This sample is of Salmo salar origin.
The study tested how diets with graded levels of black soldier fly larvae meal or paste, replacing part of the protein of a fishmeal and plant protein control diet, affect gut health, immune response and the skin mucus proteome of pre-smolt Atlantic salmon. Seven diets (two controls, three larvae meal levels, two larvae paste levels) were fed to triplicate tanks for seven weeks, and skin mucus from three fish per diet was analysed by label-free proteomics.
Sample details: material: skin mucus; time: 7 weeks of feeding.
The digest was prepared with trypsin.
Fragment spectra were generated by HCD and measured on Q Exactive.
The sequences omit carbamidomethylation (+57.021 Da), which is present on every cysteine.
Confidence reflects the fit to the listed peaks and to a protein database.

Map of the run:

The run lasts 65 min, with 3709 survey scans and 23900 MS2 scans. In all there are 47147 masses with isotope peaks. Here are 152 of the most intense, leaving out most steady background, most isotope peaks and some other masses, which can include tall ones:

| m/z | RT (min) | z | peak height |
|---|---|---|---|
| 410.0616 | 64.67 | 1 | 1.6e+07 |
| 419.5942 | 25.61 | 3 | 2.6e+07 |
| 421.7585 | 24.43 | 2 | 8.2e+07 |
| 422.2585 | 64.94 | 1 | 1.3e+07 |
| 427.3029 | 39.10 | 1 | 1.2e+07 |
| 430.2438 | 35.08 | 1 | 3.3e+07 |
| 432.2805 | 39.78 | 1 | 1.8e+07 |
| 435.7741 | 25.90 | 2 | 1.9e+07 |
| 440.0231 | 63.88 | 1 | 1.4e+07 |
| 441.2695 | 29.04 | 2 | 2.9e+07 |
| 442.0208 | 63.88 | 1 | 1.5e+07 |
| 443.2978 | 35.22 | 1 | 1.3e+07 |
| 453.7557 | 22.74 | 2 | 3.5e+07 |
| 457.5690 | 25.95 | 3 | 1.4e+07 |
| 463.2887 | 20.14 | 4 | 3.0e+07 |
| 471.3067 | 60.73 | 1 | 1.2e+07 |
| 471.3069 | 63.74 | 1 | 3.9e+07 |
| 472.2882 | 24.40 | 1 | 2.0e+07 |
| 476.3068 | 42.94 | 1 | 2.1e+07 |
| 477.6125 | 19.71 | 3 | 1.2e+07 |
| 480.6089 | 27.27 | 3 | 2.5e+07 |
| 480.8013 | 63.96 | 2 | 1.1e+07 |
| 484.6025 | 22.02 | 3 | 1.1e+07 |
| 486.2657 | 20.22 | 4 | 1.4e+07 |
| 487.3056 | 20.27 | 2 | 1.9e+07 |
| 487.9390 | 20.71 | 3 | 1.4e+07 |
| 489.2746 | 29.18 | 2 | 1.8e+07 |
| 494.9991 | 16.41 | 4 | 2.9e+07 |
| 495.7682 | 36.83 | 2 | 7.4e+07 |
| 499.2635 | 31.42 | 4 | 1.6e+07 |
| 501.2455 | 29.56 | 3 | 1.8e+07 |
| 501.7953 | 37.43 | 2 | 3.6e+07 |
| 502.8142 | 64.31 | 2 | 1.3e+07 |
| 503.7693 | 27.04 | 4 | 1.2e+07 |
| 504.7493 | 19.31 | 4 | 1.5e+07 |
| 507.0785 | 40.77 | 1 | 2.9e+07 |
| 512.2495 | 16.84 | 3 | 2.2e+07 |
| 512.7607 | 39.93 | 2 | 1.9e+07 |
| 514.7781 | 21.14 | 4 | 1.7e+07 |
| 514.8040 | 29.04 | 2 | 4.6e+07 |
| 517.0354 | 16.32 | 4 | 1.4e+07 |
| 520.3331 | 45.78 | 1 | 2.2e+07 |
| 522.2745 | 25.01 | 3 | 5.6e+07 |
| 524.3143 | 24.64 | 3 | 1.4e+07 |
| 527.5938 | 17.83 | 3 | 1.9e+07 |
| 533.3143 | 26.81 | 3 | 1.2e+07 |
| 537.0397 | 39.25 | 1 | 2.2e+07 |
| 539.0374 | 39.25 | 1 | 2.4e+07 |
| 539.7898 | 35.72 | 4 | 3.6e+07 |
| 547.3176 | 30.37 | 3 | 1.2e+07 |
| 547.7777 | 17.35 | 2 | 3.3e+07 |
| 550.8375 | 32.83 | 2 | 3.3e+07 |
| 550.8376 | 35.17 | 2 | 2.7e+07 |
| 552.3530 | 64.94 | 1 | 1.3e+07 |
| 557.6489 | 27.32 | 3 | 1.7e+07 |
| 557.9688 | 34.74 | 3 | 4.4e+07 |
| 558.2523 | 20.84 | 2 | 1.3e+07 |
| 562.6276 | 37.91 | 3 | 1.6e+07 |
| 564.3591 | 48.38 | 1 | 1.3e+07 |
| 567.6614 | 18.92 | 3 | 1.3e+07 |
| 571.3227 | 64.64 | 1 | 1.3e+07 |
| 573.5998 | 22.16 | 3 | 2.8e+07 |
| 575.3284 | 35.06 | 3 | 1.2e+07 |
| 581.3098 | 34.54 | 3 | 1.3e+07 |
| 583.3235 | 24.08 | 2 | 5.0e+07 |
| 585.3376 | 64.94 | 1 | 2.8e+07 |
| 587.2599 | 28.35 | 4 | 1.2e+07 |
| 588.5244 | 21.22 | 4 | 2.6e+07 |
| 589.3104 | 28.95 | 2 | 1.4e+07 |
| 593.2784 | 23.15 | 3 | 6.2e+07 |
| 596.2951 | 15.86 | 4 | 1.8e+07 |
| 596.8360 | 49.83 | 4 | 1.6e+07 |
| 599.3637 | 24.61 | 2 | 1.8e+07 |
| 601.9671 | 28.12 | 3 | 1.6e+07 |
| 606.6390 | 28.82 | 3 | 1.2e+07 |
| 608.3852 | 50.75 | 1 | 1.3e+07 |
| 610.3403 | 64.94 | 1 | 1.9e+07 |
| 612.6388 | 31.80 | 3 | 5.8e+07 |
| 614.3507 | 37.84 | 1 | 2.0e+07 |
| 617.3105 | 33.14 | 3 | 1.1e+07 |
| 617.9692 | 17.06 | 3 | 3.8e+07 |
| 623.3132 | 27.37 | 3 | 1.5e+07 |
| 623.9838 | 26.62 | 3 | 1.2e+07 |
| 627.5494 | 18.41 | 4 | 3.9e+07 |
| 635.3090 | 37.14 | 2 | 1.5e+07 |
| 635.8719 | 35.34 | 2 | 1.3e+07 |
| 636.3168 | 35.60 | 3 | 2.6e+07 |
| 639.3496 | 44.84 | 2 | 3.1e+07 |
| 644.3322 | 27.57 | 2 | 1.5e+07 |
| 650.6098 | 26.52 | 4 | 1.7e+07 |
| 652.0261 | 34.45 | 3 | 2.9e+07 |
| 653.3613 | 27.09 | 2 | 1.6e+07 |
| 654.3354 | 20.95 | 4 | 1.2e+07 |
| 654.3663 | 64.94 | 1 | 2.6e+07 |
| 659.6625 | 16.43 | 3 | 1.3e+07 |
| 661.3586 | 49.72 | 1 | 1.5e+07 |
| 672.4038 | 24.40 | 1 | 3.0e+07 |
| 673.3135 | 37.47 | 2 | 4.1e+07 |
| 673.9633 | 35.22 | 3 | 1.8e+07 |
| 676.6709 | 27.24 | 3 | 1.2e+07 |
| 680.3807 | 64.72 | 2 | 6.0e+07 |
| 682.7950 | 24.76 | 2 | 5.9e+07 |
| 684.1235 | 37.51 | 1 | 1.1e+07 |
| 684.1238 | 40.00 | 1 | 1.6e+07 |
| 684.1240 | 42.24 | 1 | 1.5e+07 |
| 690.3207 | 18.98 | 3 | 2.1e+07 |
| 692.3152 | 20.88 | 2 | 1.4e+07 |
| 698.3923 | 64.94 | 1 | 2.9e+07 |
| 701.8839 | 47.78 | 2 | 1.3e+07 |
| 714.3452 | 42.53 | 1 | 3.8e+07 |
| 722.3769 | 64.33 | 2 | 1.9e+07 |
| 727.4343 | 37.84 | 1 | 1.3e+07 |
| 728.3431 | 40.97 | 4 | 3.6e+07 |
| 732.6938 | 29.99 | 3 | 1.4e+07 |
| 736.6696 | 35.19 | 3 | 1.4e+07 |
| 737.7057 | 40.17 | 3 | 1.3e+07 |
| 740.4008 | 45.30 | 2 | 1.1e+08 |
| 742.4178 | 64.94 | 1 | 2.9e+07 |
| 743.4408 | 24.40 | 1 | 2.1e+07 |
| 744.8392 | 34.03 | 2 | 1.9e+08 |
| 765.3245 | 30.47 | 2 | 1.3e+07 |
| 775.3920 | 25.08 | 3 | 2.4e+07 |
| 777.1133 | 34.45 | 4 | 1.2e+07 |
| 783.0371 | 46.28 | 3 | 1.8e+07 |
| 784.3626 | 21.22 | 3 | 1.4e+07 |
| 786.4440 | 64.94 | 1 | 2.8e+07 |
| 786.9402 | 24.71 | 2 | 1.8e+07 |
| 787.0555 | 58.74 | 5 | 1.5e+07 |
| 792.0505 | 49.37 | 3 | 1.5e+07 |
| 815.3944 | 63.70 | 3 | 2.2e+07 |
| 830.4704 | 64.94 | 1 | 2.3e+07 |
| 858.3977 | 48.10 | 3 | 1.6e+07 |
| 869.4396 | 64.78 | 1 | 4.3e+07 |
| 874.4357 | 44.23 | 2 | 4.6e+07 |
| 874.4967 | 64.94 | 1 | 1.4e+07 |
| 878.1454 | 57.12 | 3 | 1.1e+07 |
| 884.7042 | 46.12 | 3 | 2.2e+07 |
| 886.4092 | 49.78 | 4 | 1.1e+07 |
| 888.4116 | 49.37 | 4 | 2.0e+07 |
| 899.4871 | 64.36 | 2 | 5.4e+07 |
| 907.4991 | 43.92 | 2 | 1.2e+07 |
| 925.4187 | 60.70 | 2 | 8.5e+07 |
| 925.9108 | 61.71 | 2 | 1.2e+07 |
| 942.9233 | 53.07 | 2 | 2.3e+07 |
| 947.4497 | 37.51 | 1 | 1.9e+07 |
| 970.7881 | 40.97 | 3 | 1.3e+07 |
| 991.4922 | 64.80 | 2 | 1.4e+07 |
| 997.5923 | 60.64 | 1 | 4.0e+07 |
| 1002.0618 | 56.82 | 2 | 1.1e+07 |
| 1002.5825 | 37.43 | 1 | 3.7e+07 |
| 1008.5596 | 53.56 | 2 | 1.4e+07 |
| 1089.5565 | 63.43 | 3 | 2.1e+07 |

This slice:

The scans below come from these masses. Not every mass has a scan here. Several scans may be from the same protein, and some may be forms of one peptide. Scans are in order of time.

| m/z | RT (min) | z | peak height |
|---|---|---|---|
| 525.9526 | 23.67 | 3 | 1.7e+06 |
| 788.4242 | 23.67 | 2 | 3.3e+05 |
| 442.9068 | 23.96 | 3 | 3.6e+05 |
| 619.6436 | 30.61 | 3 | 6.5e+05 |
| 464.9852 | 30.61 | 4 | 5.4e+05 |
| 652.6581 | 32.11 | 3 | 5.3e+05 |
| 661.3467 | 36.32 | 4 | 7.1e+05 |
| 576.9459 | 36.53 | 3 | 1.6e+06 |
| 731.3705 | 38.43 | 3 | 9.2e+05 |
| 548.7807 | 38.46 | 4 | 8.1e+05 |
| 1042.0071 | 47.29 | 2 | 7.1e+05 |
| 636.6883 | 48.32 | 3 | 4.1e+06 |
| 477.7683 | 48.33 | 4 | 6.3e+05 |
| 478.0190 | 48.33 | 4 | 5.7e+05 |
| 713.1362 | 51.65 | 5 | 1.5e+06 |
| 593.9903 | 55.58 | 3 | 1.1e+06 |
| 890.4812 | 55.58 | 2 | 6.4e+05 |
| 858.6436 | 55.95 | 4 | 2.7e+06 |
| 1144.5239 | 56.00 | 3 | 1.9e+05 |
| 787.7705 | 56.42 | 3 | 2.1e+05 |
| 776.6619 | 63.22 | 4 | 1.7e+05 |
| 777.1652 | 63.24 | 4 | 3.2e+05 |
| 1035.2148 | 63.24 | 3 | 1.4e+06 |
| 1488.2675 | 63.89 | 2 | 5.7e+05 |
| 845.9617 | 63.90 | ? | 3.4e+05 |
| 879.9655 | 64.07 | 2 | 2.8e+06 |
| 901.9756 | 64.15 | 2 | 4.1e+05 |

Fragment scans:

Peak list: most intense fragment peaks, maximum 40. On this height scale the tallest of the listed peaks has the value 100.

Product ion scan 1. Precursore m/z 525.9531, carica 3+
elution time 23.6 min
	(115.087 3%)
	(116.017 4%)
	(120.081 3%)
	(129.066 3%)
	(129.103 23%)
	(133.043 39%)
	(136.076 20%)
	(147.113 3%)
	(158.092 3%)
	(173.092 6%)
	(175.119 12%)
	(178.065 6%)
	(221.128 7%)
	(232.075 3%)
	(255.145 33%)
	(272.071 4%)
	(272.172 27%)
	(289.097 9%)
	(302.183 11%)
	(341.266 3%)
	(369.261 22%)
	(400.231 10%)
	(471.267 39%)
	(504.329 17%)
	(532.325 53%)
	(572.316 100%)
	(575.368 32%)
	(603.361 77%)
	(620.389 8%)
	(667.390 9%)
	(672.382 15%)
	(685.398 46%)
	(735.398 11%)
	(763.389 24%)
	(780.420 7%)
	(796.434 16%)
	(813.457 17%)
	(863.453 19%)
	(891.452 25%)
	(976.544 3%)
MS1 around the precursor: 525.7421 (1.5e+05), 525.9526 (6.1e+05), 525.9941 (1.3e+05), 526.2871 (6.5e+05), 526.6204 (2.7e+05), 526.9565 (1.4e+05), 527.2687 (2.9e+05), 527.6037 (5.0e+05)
Match: RVLYACQLTAQPR
Estimated confidence: firm
Alternative assignments: none
From: Elongation factor 2 (EF2, B5X1W2)
Assignments: y1 175.119; y2 272.172; y3 400.231; y4 471.267; y5 572.316; y6 685.398; y7 813.457; b3 369.261; b4 532.325; b5 603.361; b5++ 302.183; b6 763.389; b7 891.452; y1-NH3 158.092; y2-NH3 255.145; y6-H2O 667.390; y7-NH3 796.434; b2-NH3++ 120.081; a3 341.266; a4 504.329; a5 575.368; a6 735.398; a7 863.453; int TA 173.092; int AC 232.075; int CQ 289.097; immonium C(cam) 133.043; immonium Y 136.076

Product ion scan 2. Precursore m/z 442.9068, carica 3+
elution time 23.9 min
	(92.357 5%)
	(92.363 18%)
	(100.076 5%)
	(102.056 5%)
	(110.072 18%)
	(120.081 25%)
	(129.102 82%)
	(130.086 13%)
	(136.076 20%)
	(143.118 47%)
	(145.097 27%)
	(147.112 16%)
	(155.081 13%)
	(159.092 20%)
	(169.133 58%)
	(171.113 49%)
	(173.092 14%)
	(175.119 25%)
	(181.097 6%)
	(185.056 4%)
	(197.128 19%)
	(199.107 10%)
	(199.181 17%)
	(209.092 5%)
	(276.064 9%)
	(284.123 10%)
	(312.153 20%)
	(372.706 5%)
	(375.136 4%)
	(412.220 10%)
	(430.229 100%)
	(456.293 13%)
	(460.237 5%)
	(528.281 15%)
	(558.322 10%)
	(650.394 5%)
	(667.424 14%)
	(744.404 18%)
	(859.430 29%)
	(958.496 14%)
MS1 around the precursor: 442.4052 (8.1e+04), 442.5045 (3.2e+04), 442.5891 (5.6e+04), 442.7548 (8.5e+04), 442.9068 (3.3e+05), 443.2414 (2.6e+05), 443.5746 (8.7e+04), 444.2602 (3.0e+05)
Match: VATPVDWKPGEK
Estimated confidence: firm
Alternative assignments: none
From: Peroxiredoxin-6 (LOC106584278, A0A1S3PAZ6)
Assignments: y1 147.112; y4 430.229; y5 558.322; y6 744.404; y6++ 372.706; y7 859.430; y8 958.496; y9++ 528.281; b2 171.113; y1-H2O 129.102; y1-NH3 130.086; y4-H2O 412.220; a2 143.118; int AT-CO 145.097; int PG 155.081; int PV-CO 169.133; int AT 173.092; int TP-H2O 181.097; int PV 197.128; int TP 199.107; int PGE 284.123; int PVD 312.153; immonium E 102.056; immonium W 159.092

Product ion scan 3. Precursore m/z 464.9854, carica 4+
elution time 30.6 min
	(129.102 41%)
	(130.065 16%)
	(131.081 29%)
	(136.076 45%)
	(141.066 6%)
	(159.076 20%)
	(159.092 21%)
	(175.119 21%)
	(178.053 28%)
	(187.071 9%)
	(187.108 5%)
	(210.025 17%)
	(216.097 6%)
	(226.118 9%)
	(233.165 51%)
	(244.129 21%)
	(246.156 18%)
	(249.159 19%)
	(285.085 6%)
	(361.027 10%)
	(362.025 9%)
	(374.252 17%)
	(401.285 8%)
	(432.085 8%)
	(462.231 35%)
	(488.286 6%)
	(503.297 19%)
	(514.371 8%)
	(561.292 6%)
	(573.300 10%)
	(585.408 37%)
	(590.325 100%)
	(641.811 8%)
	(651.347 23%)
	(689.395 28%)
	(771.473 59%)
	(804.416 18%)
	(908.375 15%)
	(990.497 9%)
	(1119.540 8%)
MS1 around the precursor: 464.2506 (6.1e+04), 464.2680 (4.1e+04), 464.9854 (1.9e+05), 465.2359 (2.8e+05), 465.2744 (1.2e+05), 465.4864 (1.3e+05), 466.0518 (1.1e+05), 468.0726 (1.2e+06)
Match: FLADKYEWDVSEARK
Estimated confidence: firm
Alternative assignments: none
From: Elongation factor 2 (EF2, B5X1W2)
Assignments: y3 374.252; y4 503.297; y5 590.325; y6 689.395; y7 804.416; y8 990.497; y9 1119.540; y10++ 641.811; y1-H2O 129.102; y5-NH3 573.300; a2 233.165; int AD-CO 159.076; int AD 187.071; int VS 187.108; int DK 244.129; immonium Y 136.076; immonium W 159.092

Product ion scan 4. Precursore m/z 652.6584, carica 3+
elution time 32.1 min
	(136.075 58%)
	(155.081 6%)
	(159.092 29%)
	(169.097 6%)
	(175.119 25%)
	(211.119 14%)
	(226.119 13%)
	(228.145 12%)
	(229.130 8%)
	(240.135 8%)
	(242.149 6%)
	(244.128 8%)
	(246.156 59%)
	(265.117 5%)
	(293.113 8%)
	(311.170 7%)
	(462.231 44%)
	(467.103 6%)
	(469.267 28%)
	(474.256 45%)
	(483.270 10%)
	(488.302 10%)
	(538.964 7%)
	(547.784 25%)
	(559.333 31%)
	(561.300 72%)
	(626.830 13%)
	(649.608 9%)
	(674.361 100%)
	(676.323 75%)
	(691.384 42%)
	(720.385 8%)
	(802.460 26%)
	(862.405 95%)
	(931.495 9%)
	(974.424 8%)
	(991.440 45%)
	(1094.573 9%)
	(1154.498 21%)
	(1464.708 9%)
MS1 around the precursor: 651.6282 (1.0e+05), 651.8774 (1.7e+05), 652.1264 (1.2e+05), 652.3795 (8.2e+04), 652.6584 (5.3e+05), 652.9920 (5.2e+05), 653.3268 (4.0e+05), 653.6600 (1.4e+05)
Match: ARFLADKYEWDVSEAR
Estimated confidence: firm
Alternative assignments: none
From: Elongation factor 2 (EF2, B5X1W2)
Assignments: y1 175.119; y2 246.156; y4 462.231; y5 561.300; y6 676.323; y7 862.405; y8 991.440; y9 1154.498; b2 228.145; b4 488.302; b5 559.333; b6 674.361; b7 802.460; b8++ 483.270; b9 1094.573; b9++ 547.784; y2-NH3 229.130; y8-NH3 974.424; b2-NH3 211.119; b8-H2O++ 474.256; int DK 244.128; int YE-CO 265.117; int YE 293.113; immonium Y 136.075; immonium W 159.092

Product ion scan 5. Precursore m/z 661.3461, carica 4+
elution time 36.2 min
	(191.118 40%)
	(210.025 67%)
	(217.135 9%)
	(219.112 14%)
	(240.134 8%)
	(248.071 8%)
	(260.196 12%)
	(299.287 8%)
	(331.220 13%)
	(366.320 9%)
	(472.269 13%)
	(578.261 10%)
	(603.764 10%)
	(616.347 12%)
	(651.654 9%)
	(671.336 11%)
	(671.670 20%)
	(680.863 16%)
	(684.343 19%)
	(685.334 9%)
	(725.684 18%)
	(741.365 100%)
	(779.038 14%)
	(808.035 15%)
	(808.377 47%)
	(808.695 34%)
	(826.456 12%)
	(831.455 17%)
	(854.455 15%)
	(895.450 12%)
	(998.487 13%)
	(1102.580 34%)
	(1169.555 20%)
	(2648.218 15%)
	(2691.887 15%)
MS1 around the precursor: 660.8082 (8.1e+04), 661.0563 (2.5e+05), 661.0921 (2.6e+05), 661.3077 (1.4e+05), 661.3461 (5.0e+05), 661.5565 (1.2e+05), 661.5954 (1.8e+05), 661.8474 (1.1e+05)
Match: ARPFPDGLAEDIEKGDVSARQELK at M+1
Estimated confidence: good
Alternative assignments: none
From: Elongation factor 2 (EF2, B5X1W2)
Assignments: y2 260.196; y10 1102.580; b4 472.269; b6 684.343; b7 741.365; b8 854.455; b11 1169.555; a8 826.456

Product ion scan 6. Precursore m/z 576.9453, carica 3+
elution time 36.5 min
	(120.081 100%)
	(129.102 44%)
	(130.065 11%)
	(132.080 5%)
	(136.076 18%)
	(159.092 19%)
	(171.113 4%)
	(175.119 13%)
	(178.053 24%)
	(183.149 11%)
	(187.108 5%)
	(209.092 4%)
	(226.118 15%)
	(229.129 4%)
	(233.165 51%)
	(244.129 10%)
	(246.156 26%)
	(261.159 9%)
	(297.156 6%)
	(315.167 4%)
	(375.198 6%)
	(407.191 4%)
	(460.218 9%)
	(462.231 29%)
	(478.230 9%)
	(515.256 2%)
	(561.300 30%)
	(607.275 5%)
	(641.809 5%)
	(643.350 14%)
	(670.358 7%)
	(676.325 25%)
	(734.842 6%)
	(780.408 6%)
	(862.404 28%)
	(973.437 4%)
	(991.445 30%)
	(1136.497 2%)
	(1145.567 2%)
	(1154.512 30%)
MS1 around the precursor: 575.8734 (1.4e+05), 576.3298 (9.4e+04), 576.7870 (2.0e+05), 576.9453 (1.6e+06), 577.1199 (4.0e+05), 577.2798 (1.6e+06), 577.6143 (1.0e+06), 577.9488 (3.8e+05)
Compared with scan 3, this peptide measures about 128.10 Da lighter. Shifted by that mass: scan 3's y3 to 246.156 (y2 here), y4 to 375.198 (y3 here), y5 to 462.231 (y4 here), y6 to 561.300 (y5 here), y7 to 676.325 (y6 here).
Match: FLADKYEWDVSEAR
Estimated confidence: firm
Alternative assignments: none
From: Elongation factor 2 (EF2, B5X1W2)
Assignments: y1 175.119; y2 246.156; y3 375.198; y4 462.231; y5 561.300; y6 676.325; y7 862.404; y8 991.445; y9 1154.512; y10++ 641.809; y12++ 734.842; b2 261.159; y2-NH3 229.129; y8-H2O 973.437; y9-H2O 1136.497; a2 233.165; int VS 187.108; int DK 244.129; int ADK 315.167; int DKY 407.191; int ADKY 478.230; immonium F 120.081; immonium Y 136.076; immonium W 159.092

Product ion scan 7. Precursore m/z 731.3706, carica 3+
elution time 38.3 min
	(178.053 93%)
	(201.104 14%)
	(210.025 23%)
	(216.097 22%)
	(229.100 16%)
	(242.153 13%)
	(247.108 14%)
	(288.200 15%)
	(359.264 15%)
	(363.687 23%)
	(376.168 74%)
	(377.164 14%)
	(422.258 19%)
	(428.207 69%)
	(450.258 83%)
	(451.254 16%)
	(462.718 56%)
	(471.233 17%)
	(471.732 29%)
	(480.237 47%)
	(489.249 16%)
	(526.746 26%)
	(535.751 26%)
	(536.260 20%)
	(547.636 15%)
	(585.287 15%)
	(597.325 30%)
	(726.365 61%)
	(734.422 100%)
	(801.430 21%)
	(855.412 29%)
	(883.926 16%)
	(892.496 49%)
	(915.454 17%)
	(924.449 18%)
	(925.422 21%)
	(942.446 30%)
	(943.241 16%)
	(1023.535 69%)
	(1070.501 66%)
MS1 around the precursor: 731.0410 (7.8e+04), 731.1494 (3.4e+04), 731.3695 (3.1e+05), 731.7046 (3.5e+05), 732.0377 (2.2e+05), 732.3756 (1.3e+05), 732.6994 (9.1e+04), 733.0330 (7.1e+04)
Match: RGHVFEESQVMGTPMFIVK
Estimated confidence: firm
Alternative assignments: none
From: Elongation factor 2 (EF2, B5X1W2)
Assignments: y3 359.264; y6 734.422; y8 892.496; y9 1023.535; b4 450.258; b5 597.325; b6 726.365; b6++ 363.687; b7 855.412; b7++ 428.207; b8 942.446; b8++ 471.732; b9 1070.501; b9++ 535.751; b10++ 585.287; b8-NH3 925.422; b8-H2O++ 462.718; b9-H2O++ 526.746; a4 422.258; int PM-CO 201.104; int SQ 216.097; int PM 229.100; int PMF 376.168; int PMFI 489.249

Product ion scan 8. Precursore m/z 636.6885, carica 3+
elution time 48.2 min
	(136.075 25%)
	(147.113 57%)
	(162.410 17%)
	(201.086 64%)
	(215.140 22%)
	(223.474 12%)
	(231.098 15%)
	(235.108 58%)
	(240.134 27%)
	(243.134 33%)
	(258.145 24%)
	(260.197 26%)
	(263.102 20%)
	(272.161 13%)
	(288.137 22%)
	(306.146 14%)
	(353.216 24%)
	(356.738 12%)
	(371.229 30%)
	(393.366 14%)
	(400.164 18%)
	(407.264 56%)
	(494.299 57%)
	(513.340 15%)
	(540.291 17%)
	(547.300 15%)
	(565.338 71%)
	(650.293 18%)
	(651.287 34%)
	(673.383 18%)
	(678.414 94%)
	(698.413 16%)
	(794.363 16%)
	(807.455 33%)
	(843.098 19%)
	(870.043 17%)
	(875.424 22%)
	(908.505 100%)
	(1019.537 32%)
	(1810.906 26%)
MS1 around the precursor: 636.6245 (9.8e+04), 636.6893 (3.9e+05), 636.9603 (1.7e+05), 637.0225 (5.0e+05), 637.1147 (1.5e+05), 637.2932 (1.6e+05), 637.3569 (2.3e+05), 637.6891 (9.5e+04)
Match: KELKELMQTELASFLK
Estimated confidence: firm
Alternative assignments: none
From: S100 calcium binding protein (s100, Q0KFS2)
Assignments: y1 147.113; y2 260.197; y3 407.264; y4 494.299; y5 565.338; y6 678.414; y7 807.455; y8 908.505; b2 258.145; b3 371.229; y9-NH3 1019.537; b2-H2O 240.134; b3-H2O 353.216; int EL-CO 215.140; int TE 231.098; int SF 235.108; int EL 243.134; int LAS 272.161; int ASF-H2O 288.137; int ASF 306.146

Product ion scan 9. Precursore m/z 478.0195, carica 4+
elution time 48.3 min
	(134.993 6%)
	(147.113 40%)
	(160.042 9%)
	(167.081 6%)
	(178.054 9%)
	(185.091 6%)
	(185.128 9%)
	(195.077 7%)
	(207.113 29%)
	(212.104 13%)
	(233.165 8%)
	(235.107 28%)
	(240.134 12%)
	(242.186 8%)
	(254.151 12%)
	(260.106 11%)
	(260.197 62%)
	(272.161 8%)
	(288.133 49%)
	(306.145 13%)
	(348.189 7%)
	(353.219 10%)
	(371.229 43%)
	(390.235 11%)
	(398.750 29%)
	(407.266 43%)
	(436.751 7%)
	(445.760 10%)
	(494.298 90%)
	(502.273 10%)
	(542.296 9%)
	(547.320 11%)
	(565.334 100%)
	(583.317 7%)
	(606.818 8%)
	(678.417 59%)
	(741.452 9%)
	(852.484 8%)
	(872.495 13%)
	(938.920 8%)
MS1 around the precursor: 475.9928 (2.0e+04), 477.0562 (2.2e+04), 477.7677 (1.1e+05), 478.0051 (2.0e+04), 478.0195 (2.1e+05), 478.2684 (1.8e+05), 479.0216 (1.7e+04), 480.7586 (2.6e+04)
Match: KELKELMQTELASFLK at M+1
Estimated confidence: firm
Alternative assignments: none
From: S100 calcium binding protein (s100, Q0KFS2)
Assignments: y1 147.113; y2 260.197; y3 407.266; y4 494.298; y5 565.334; y6 678.417; b3 371.229; b6 741.452; b7 872.495; b7++ 436.751; y2-H2O 242.186; y3-NH3 390.235; y5-H2O 547.320; b2-H2O 240.134; b3-H2O 353.219; b9-H2O++ 542.296; b10-H2O++ 606.818; int LA 185.128; int SF-CO 207.113; int SF 235.107; int LAS-H2O 254.151; int MQ 260.106; int LAS 272.161; int ASF-H2O 288.133; int ASF 306.145; int KELM 502.273

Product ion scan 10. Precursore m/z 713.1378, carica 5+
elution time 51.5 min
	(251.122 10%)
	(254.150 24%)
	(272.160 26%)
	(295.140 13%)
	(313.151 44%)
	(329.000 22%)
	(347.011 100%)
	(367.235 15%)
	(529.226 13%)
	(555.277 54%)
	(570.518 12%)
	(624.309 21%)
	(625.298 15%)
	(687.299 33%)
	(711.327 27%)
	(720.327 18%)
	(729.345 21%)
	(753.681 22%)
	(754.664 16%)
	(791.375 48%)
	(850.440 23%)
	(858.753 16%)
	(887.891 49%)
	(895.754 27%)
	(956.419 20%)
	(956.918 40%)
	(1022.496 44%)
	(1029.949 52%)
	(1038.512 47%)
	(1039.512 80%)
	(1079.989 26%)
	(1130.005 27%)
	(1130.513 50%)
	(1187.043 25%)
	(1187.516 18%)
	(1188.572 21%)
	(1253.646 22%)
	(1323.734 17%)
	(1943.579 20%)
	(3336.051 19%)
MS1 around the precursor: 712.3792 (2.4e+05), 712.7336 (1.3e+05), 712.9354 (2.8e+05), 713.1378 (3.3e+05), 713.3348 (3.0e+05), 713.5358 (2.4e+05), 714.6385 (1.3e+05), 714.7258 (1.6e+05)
Match: PSQLESSMQSLITVFHCYADKDGDCNTLSKK at M+2
Estimated confidence: good
Alternative assignments: none
From: S100 calcium binding protein (s100, Q0KFS2)
Assignments: y7 850.440; y9 1022.496; y15++ 887.891; y16++ 956.419; y17++ 1029.949; y19++ 1130.005; y19+++ 753.681; y20+++ 791.375; b3 313.151; b5 555.277; b7 729.345; b11 1188.572; b3-H2O 295.140; b6-H2O 624.309; b7-H2O 711.327; y16++ isotope 956.918; y19++ isotope 1130.513

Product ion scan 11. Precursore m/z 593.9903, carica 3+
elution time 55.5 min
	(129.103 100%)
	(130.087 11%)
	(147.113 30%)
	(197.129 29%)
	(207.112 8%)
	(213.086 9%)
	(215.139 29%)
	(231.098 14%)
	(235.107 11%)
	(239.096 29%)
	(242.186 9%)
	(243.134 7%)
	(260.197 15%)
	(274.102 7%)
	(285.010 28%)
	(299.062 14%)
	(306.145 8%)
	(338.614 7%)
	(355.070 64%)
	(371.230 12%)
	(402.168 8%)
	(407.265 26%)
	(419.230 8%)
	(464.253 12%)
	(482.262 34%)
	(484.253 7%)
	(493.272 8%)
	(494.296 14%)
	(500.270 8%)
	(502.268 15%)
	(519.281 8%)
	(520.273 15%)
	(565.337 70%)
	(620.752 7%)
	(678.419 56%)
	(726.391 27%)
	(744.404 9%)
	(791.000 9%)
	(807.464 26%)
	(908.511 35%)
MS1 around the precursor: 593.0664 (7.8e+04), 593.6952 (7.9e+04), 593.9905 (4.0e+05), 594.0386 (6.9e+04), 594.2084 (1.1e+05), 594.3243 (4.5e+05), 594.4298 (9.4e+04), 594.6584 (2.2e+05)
Relative to scan 8, this peptide measures about 128.09 Da lighter. Recurring here: scan 8's y1, y2, y3, y4, y5, y6, y7 and y8. Moved by the same mass: that scan's b3 to 243.134 (b2 here).
Match: ELKELMQTELASFLK
Estimated confidence: firm
Alternative assignments: none
From: S100 calcium binding protein (s100, Q0KFS2)
Assignments: y1 147.113; y2 260.197; y3 407.265; y4 494.296; y5 565.337; y6 678.419; y7 807.464; y8 908.511; b2 243.134; b3 371.230; b4 500.270; b6 744.404; y1-H2O 129.103; y1-NH3 130.087; y2-H2O 242.186; b4-H2O 482.262; b6-H2O 726.391; a2 215.139; int SF-CO 207.112; int TE-H2O 213.086; int TE 231.098; int SF 235.107; int ASF 306.145; int LASF 419.230; int KELM 502.268

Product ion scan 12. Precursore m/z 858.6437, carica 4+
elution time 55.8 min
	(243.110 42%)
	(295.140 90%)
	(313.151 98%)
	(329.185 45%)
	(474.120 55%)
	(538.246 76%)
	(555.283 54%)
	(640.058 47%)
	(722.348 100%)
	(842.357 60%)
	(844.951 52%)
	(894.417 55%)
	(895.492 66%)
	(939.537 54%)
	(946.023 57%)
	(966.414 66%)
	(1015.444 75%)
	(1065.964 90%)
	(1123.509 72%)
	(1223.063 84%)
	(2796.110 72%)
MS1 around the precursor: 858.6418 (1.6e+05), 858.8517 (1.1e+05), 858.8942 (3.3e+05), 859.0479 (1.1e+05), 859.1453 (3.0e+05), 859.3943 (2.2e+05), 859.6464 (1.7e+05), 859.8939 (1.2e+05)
Match: PSQLESSMQSLITVFHCYADKDGDCNTLSK
Estimated confidence: tentative
Alternative assignments: none
From: S100 calcium binding protein (s100, Q0KFS2), if the peptide is right
Assignments: y6 722.348; y17++ 1015.444; y18++ 1065.964; b3 313.151; b5 555.283; b3-H2O 295.140; b5-NH3 538.246; b8-H2O 842.357; int SQL 329.185

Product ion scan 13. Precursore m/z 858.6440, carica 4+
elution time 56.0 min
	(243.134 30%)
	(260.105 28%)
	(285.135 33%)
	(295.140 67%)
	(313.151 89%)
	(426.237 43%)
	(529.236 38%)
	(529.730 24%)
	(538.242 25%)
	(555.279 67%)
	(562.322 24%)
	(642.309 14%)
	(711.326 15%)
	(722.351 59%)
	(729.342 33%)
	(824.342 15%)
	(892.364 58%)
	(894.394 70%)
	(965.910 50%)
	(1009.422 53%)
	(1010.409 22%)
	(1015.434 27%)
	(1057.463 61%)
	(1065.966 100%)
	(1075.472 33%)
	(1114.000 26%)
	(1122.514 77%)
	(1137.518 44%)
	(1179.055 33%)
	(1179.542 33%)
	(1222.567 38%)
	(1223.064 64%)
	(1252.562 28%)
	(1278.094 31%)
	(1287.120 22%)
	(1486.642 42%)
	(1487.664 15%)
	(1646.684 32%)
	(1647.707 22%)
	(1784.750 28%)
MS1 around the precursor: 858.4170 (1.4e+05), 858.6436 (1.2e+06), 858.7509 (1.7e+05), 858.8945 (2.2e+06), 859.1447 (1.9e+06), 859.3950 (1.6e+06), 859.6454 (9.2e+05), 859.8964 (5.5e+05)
Match: PSQLESSMQSLITVFHCYADKDGDCNTLSK
Estimated confidence: firm
Alternative assignments: none
From: S100 calcium binding protein (s100, Q0KFS2)
Assignments: y5 562.322; y6 722.351; y8 894.394; y9 1009.422; y10 1137.518; y11 1252.562; y13 1486.642; y14 1646.684; y15++ 892.364; y16++ 965.910; y17++ 1015.434; y18++ 1065.966; y19++ 1122.514; y20++ 1179.055; y21++ 1222.567; b3 313.151; b4 426.237; b5 555.279; b6 642.309; b7 729.342; b10 1075.472; y19-NH3++ 1114.000; y22-NH3++ 1278.094; b3-H2O 295.140; b5-NH3 538.242; b7-H2O 711.326; b10-H2O 1057.463; int LE 243.134; int MQ 260.105; int FH 285.135; y21++ isotope 1223.064

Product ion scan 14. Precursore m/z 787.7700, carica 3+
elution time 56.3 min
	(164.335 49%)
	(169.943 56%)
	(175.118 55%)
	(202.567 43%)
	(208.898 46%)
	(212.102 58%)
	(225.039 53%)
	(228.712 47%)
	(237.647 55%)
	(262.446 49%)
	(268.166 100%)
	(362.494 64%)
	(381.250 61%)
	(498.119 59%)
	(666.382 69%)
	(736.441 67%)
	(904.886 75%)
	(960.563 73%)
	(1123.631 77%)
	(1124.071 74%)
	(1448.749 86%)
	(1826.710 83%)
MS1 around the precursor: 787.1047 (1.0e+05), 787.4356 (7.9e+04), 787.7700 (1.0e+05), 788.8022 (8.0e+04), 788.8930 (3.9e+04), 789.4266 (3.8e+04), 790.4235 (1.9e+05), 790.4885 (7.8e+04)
Match: PGILLGDVFPNFEAETTIGKIK at M+2
Estimated confidence: tentative
Alternative assignments: none
From: Peroxiredoxin-6 (LOC106584278, A0A1S3PAZ6), if the peptide is right
Assignments: y9 960.563; b3 268.166; b4 381.250; b7 666.382

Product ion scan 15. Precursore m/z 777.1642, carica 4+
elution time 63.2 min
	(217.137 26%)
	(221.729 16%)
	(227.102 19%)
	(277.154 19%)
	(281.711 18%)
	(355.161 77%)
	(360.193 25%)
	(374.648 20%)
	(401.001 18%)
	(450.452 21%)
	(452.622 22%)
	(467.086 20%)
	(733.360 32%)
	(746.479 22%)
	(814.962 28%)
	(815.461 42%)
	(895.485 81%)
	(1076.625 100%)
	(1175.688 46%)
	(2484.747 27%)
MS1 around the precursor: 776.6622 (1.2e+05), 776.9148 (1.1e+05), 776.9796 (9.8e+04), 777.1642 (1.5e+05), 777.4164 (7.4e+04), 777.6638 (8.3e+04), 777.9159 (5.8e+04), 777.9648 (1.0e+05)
Match: LMEPVYLVEIQCPEQVVGGIYGVLNRK at M+2
Estimated confidence: tentative
Alternative assignments: none
From: Elongation factor 2 (EF2, B5X1W2), if the peptide is right
Assignments: y10 1076.625; y11 1175.688; y15++ 814.962; b6 733.360; a2 217.137; int PEQ 355.161; int PVY 360.193; y15++ isotope 815.461

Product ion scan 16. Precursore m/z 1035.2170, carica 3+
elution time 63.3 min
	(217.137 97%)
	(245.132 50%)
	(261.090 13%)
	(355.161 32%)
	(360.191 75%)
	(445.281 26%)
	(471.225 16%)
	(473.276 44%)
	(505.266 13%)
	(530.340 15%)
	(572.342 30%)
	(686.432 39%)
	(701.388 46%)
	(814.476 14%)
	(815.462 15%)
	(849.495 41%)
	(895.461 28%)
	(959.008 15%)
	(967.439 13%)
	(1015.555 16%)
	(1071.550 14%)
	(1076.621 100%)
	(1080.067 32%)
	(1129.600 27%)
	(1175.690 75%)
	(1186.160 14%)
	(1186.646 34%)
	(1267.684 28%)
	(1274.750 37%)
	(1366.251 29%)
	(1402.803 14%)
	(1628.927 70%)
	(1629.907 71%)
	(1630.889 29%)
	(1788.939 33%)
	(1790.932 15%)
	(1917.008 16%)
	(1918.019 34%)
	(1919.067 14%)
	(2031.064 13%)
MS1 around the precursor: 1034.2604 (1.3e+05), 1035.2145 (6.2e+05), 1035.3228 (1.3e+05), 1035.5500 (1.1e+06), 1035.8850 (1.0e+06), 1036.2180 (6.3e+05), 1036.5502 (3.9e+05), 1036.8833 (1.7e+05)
Match: LMEPVYLVEIQCPEQVVGGIYGVLNRK
Estimated confidence: firm
Alternative assignments: none
From: Elongation factor 2 (EF2, B5X1W2)
Assignments: y4 530.340; y6 686.432; y7 849.495; y10 1076.621; y11 1175.690; y12 1274.750; y13 1402.803; y15 1628.927; y16 1788.939; y17 1917.008; y17++ 959.008; y18++ 1015.555; y19++ 1080.067; y20++ 1129.600; y21++ 1186.160; y22++ 1267.684; b2 245.132; b4 471.225; y8-NH3++ 473.276; y19-NH3++ 1071.550; a2 217.137; int ME 261.090; int PEQ 355.161; int PVY 360.191; int YLVE 505.266; int PVYLV 572.342; int PVYLVE 701.388; y17 isotope 1918.019

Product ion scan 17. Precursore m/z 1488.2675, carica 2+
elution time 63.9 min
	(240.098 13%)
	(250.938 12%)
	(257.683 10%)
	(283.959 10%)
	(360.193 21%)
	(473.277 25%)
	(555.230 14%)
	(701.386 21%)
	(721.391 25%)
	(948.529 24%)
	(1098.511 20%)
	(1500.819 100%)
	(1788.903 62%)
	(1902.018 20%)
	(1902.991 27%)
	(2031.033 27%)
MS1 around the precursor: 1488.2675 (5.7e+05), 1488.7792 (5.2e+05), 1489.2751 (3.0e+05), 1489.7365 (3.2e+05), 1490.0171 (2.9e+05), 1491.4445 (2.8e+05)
Compared with scan 16, the neutral mass is about 128.11 Da lighter. Moved by the same mass: scan 16's y7 to 721.391 (y6 here), y10 to 948.529 (y9 here), y15 to 1500.819 (y14 here), y17 to 1788.903 (y16 here).
Match: LMEPVYLVEIQCPEQVVGGIYGVLNR
Estimated confidence: tentative
Alternative assignments: none
From: Elongation factor 2 (EF2, B5X1W2), if the peptide is right
Assignments: y6 721.391; y9 948.529; y14 1500.819; y16 1788.903; y17 1902.018; y18 2031.033; int PVY 360.193; int PVYL 473.277; int PVYLVE 701.386

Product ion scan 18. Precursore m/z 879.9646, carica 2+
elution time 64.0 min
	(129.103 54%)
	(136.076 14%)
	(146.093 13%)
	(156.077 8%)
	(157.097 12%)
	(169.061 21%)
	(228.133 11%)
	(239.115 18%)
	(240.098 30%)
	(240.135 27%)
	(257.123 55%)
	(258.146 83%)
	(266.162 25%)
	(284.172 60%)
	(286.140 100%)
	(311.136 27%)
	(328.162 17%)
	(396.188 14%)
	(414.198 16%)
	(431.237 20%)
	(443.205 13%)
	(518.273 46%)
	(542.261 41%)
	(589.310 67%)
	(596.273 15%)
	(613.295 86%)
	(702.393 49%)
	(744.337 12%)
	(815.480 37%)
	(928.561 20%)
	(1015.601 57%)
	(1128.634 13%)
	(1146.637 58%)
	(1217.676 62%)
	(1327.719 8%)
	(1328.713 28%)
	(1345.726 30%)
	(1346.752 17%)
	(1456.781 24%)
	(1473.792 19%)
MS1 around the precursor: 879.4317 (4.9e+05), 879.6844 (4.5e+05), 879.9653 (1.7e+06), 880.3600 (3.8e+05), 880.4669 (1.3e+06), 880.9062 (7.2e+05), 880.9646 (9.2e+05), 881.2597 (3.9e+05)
Match: (ac)-SGVQQAMSLLIASFHK
Estimated confidence: firm
Alternative assignments: none
From: a variant or close relative of Protein S100 (LOC106588176, A0A1S3PXD9)
Assignments: y2 284.172; y3 431.237; y4 518.273; y5 589.310; y6 702.393; y7 815.480; y8 928.561; y9 1015.601; y10 1146.637; y11 1217.676; y12 1345.726; y13 1473.792; b3 286.140; b4 414.198; b5 542.261; b6 613.295; b7 744.337; y1-H2O 129.103; y2-H2O 266.162; y10-H2O 1128.634; y12-H2O 1327.719; y13-NH3 1456.781; b2-H2O 169.061; b4-H2O 396.188; b6-NH3 596.273; a3 258.146; int GV 157.097; int VQ 228.133; int QQ 257.123; int QQA 328.162; int ASFH 443.205

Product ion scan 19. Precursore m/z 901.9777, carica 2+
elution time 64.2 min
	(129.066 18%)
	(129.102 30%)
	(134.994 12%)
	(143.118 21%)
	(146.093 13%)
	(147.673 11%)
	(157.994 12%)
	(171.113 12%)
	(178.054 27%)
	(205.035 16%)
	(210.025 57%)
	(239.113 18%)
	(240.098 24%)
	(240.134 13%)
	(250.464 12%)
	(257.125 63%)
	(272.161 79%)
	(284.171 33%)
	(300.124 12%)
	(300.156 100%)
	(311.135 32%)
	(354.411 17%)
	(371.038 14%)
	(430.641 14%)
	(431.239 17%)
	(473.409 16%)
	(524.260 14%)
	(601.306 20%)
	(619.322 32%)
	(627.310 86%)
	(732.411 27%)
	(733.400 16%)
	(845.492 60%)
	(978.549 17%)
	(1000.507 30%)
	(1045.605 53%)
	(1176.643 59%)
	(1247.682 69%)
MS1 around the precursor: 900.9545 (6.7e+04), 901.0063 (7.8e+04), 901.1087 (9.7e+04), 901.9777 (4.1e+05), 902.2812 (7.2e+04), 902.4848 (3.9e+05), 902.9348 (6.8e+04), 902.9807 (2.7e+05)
Match: (ac)-SGIQQAMSLLITSFHK
Estimated confidence: firm
Alternative assignments: none
From: Protein S100 (LOC106588176, A0A1S3PXD9)
Assignments: y2 284.171; y3 431.239; y5 619.322; y6 732.411; y7 845.492; y9 1045.605; y10 1176.643; y11 1247.682; b3 300.156; b6 627.310; y1-H2O 129.102; y5-H2O 601.306; a3 272.161; int GI-CO 143.118; int GI 171.113; int QQ 257.125

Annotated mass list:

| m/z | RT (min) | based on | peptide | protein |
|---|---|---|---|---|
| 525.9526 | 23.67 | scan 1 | RVLYACQLTAQPR | EF2 |
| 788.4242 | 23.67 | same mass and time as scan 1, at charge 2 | RVLYACQLTAQPR | EF2 |
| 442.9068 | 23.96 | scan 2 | VATPVDWKPGEK | Peroxiredoxin-6 (A0A1S3PAZ6) |
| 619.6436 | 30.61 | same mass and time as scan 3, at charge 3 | FLADKYEWDVSEARK | EF2 |
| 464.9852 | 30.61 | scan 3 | FLADKYEWDVSEARK | EF2 |
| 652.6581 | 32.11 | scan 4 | ARFLADKYEWDVSEAR | EF2 |
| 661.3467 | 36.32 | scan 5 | ARPFPDGLAEDIEKGDVSARQELK at M+1 | EF2 |
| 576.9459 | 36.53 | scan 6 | FLADKYEWDVSEAR | EF2 |
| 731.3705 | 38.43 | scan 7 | RGHVFEESQVMGTPMFIVK | EF2 |
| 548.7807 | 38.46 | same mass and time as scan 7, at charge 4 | RGHVFEESQVMGTPMFIVK | EF2 |
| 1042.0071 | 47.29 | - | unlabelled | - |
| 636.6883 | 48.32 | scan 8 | KELKELMQTELASFLK | s100 |
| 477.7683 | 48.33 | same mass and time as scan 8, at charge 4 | KELKELMQTELASFLK | s100 |
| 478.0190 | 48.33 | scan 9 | KELKELMQTELASFLK at M+1 | s100 |
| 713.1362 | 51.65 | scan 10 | PSQLESSMQSLITVFHCYADKDGDCNTLSKK at M+2 | s100 |
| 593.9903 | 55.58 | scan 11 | ELKELMQTELASFLK | s100 |
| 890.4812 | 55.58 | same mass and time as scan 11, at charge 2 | ELKELMQTELASFLK | s100 |
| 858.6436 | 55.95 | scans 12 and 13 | PSQLESSMQSLITVFHCYADKDGDCNTLSK | s100 |
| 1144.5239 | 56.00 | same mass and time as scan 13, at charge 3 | PSQLESSMQSLITVFHCYADKDGDCNTLSK | s100 |
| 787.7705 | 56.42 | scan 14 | PGILLGDVFPNFEAETTIGKIK at M+2 (uncertain) | Peroxiredoxin-6 (A0A1S3PAZ6), if the peptide is right |
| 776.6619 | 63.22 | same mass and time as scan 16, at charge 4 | LMEPVYLVEIQCPEQVVGGIYGVLNRK | EF2 |
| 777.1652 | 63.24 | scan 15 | LMEPVYLVEIQCPEQVVGGIYGVLNRK at M+2 (uncertain) | EF2, if the peptide is right |
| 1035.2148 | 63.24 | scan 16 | LMEPVYLVEIQCPEQVVGGIYGVLNRK | EF2 |
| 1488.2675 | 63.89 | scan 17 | LMEPVYLVEIQCPEQVVGGIYGVLNR (uncertain) | EF2, if the peptide is right |
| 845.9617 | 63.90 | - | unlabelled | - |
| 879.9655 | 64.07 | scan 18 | (ac)-SGVQQAMSLLIASFHK | a variant or close relative of Protein S100 (A0A1S3PXD9) |
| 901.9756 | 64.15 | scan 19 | (ac)-SGIQQAMSLLITSFHK | Protein S100 (A0A1S3PXD9) |

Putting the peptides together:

- Scans 1, 3, 4, 5, 6, 7 and 16: 7 peptides of Elongation factor 2 (EF2, B5X1W2). These scans cover residues 606-629, 632-648 and 727-785 of its 858 residues. Scans 15 and 17 may belong here too.
- Scans 8, 9, 10, 11 and 13: 4 peptides of S100 calcium binding protein (s100, Q0KFS2). These scans cover residues 27-72 of its 155 residues. Scan 12 may belong here too.
- Scans 18 and 19: 2 peptides of Protein S100 (LOC106588176, A0A1S3PXD9) or of its close relatives.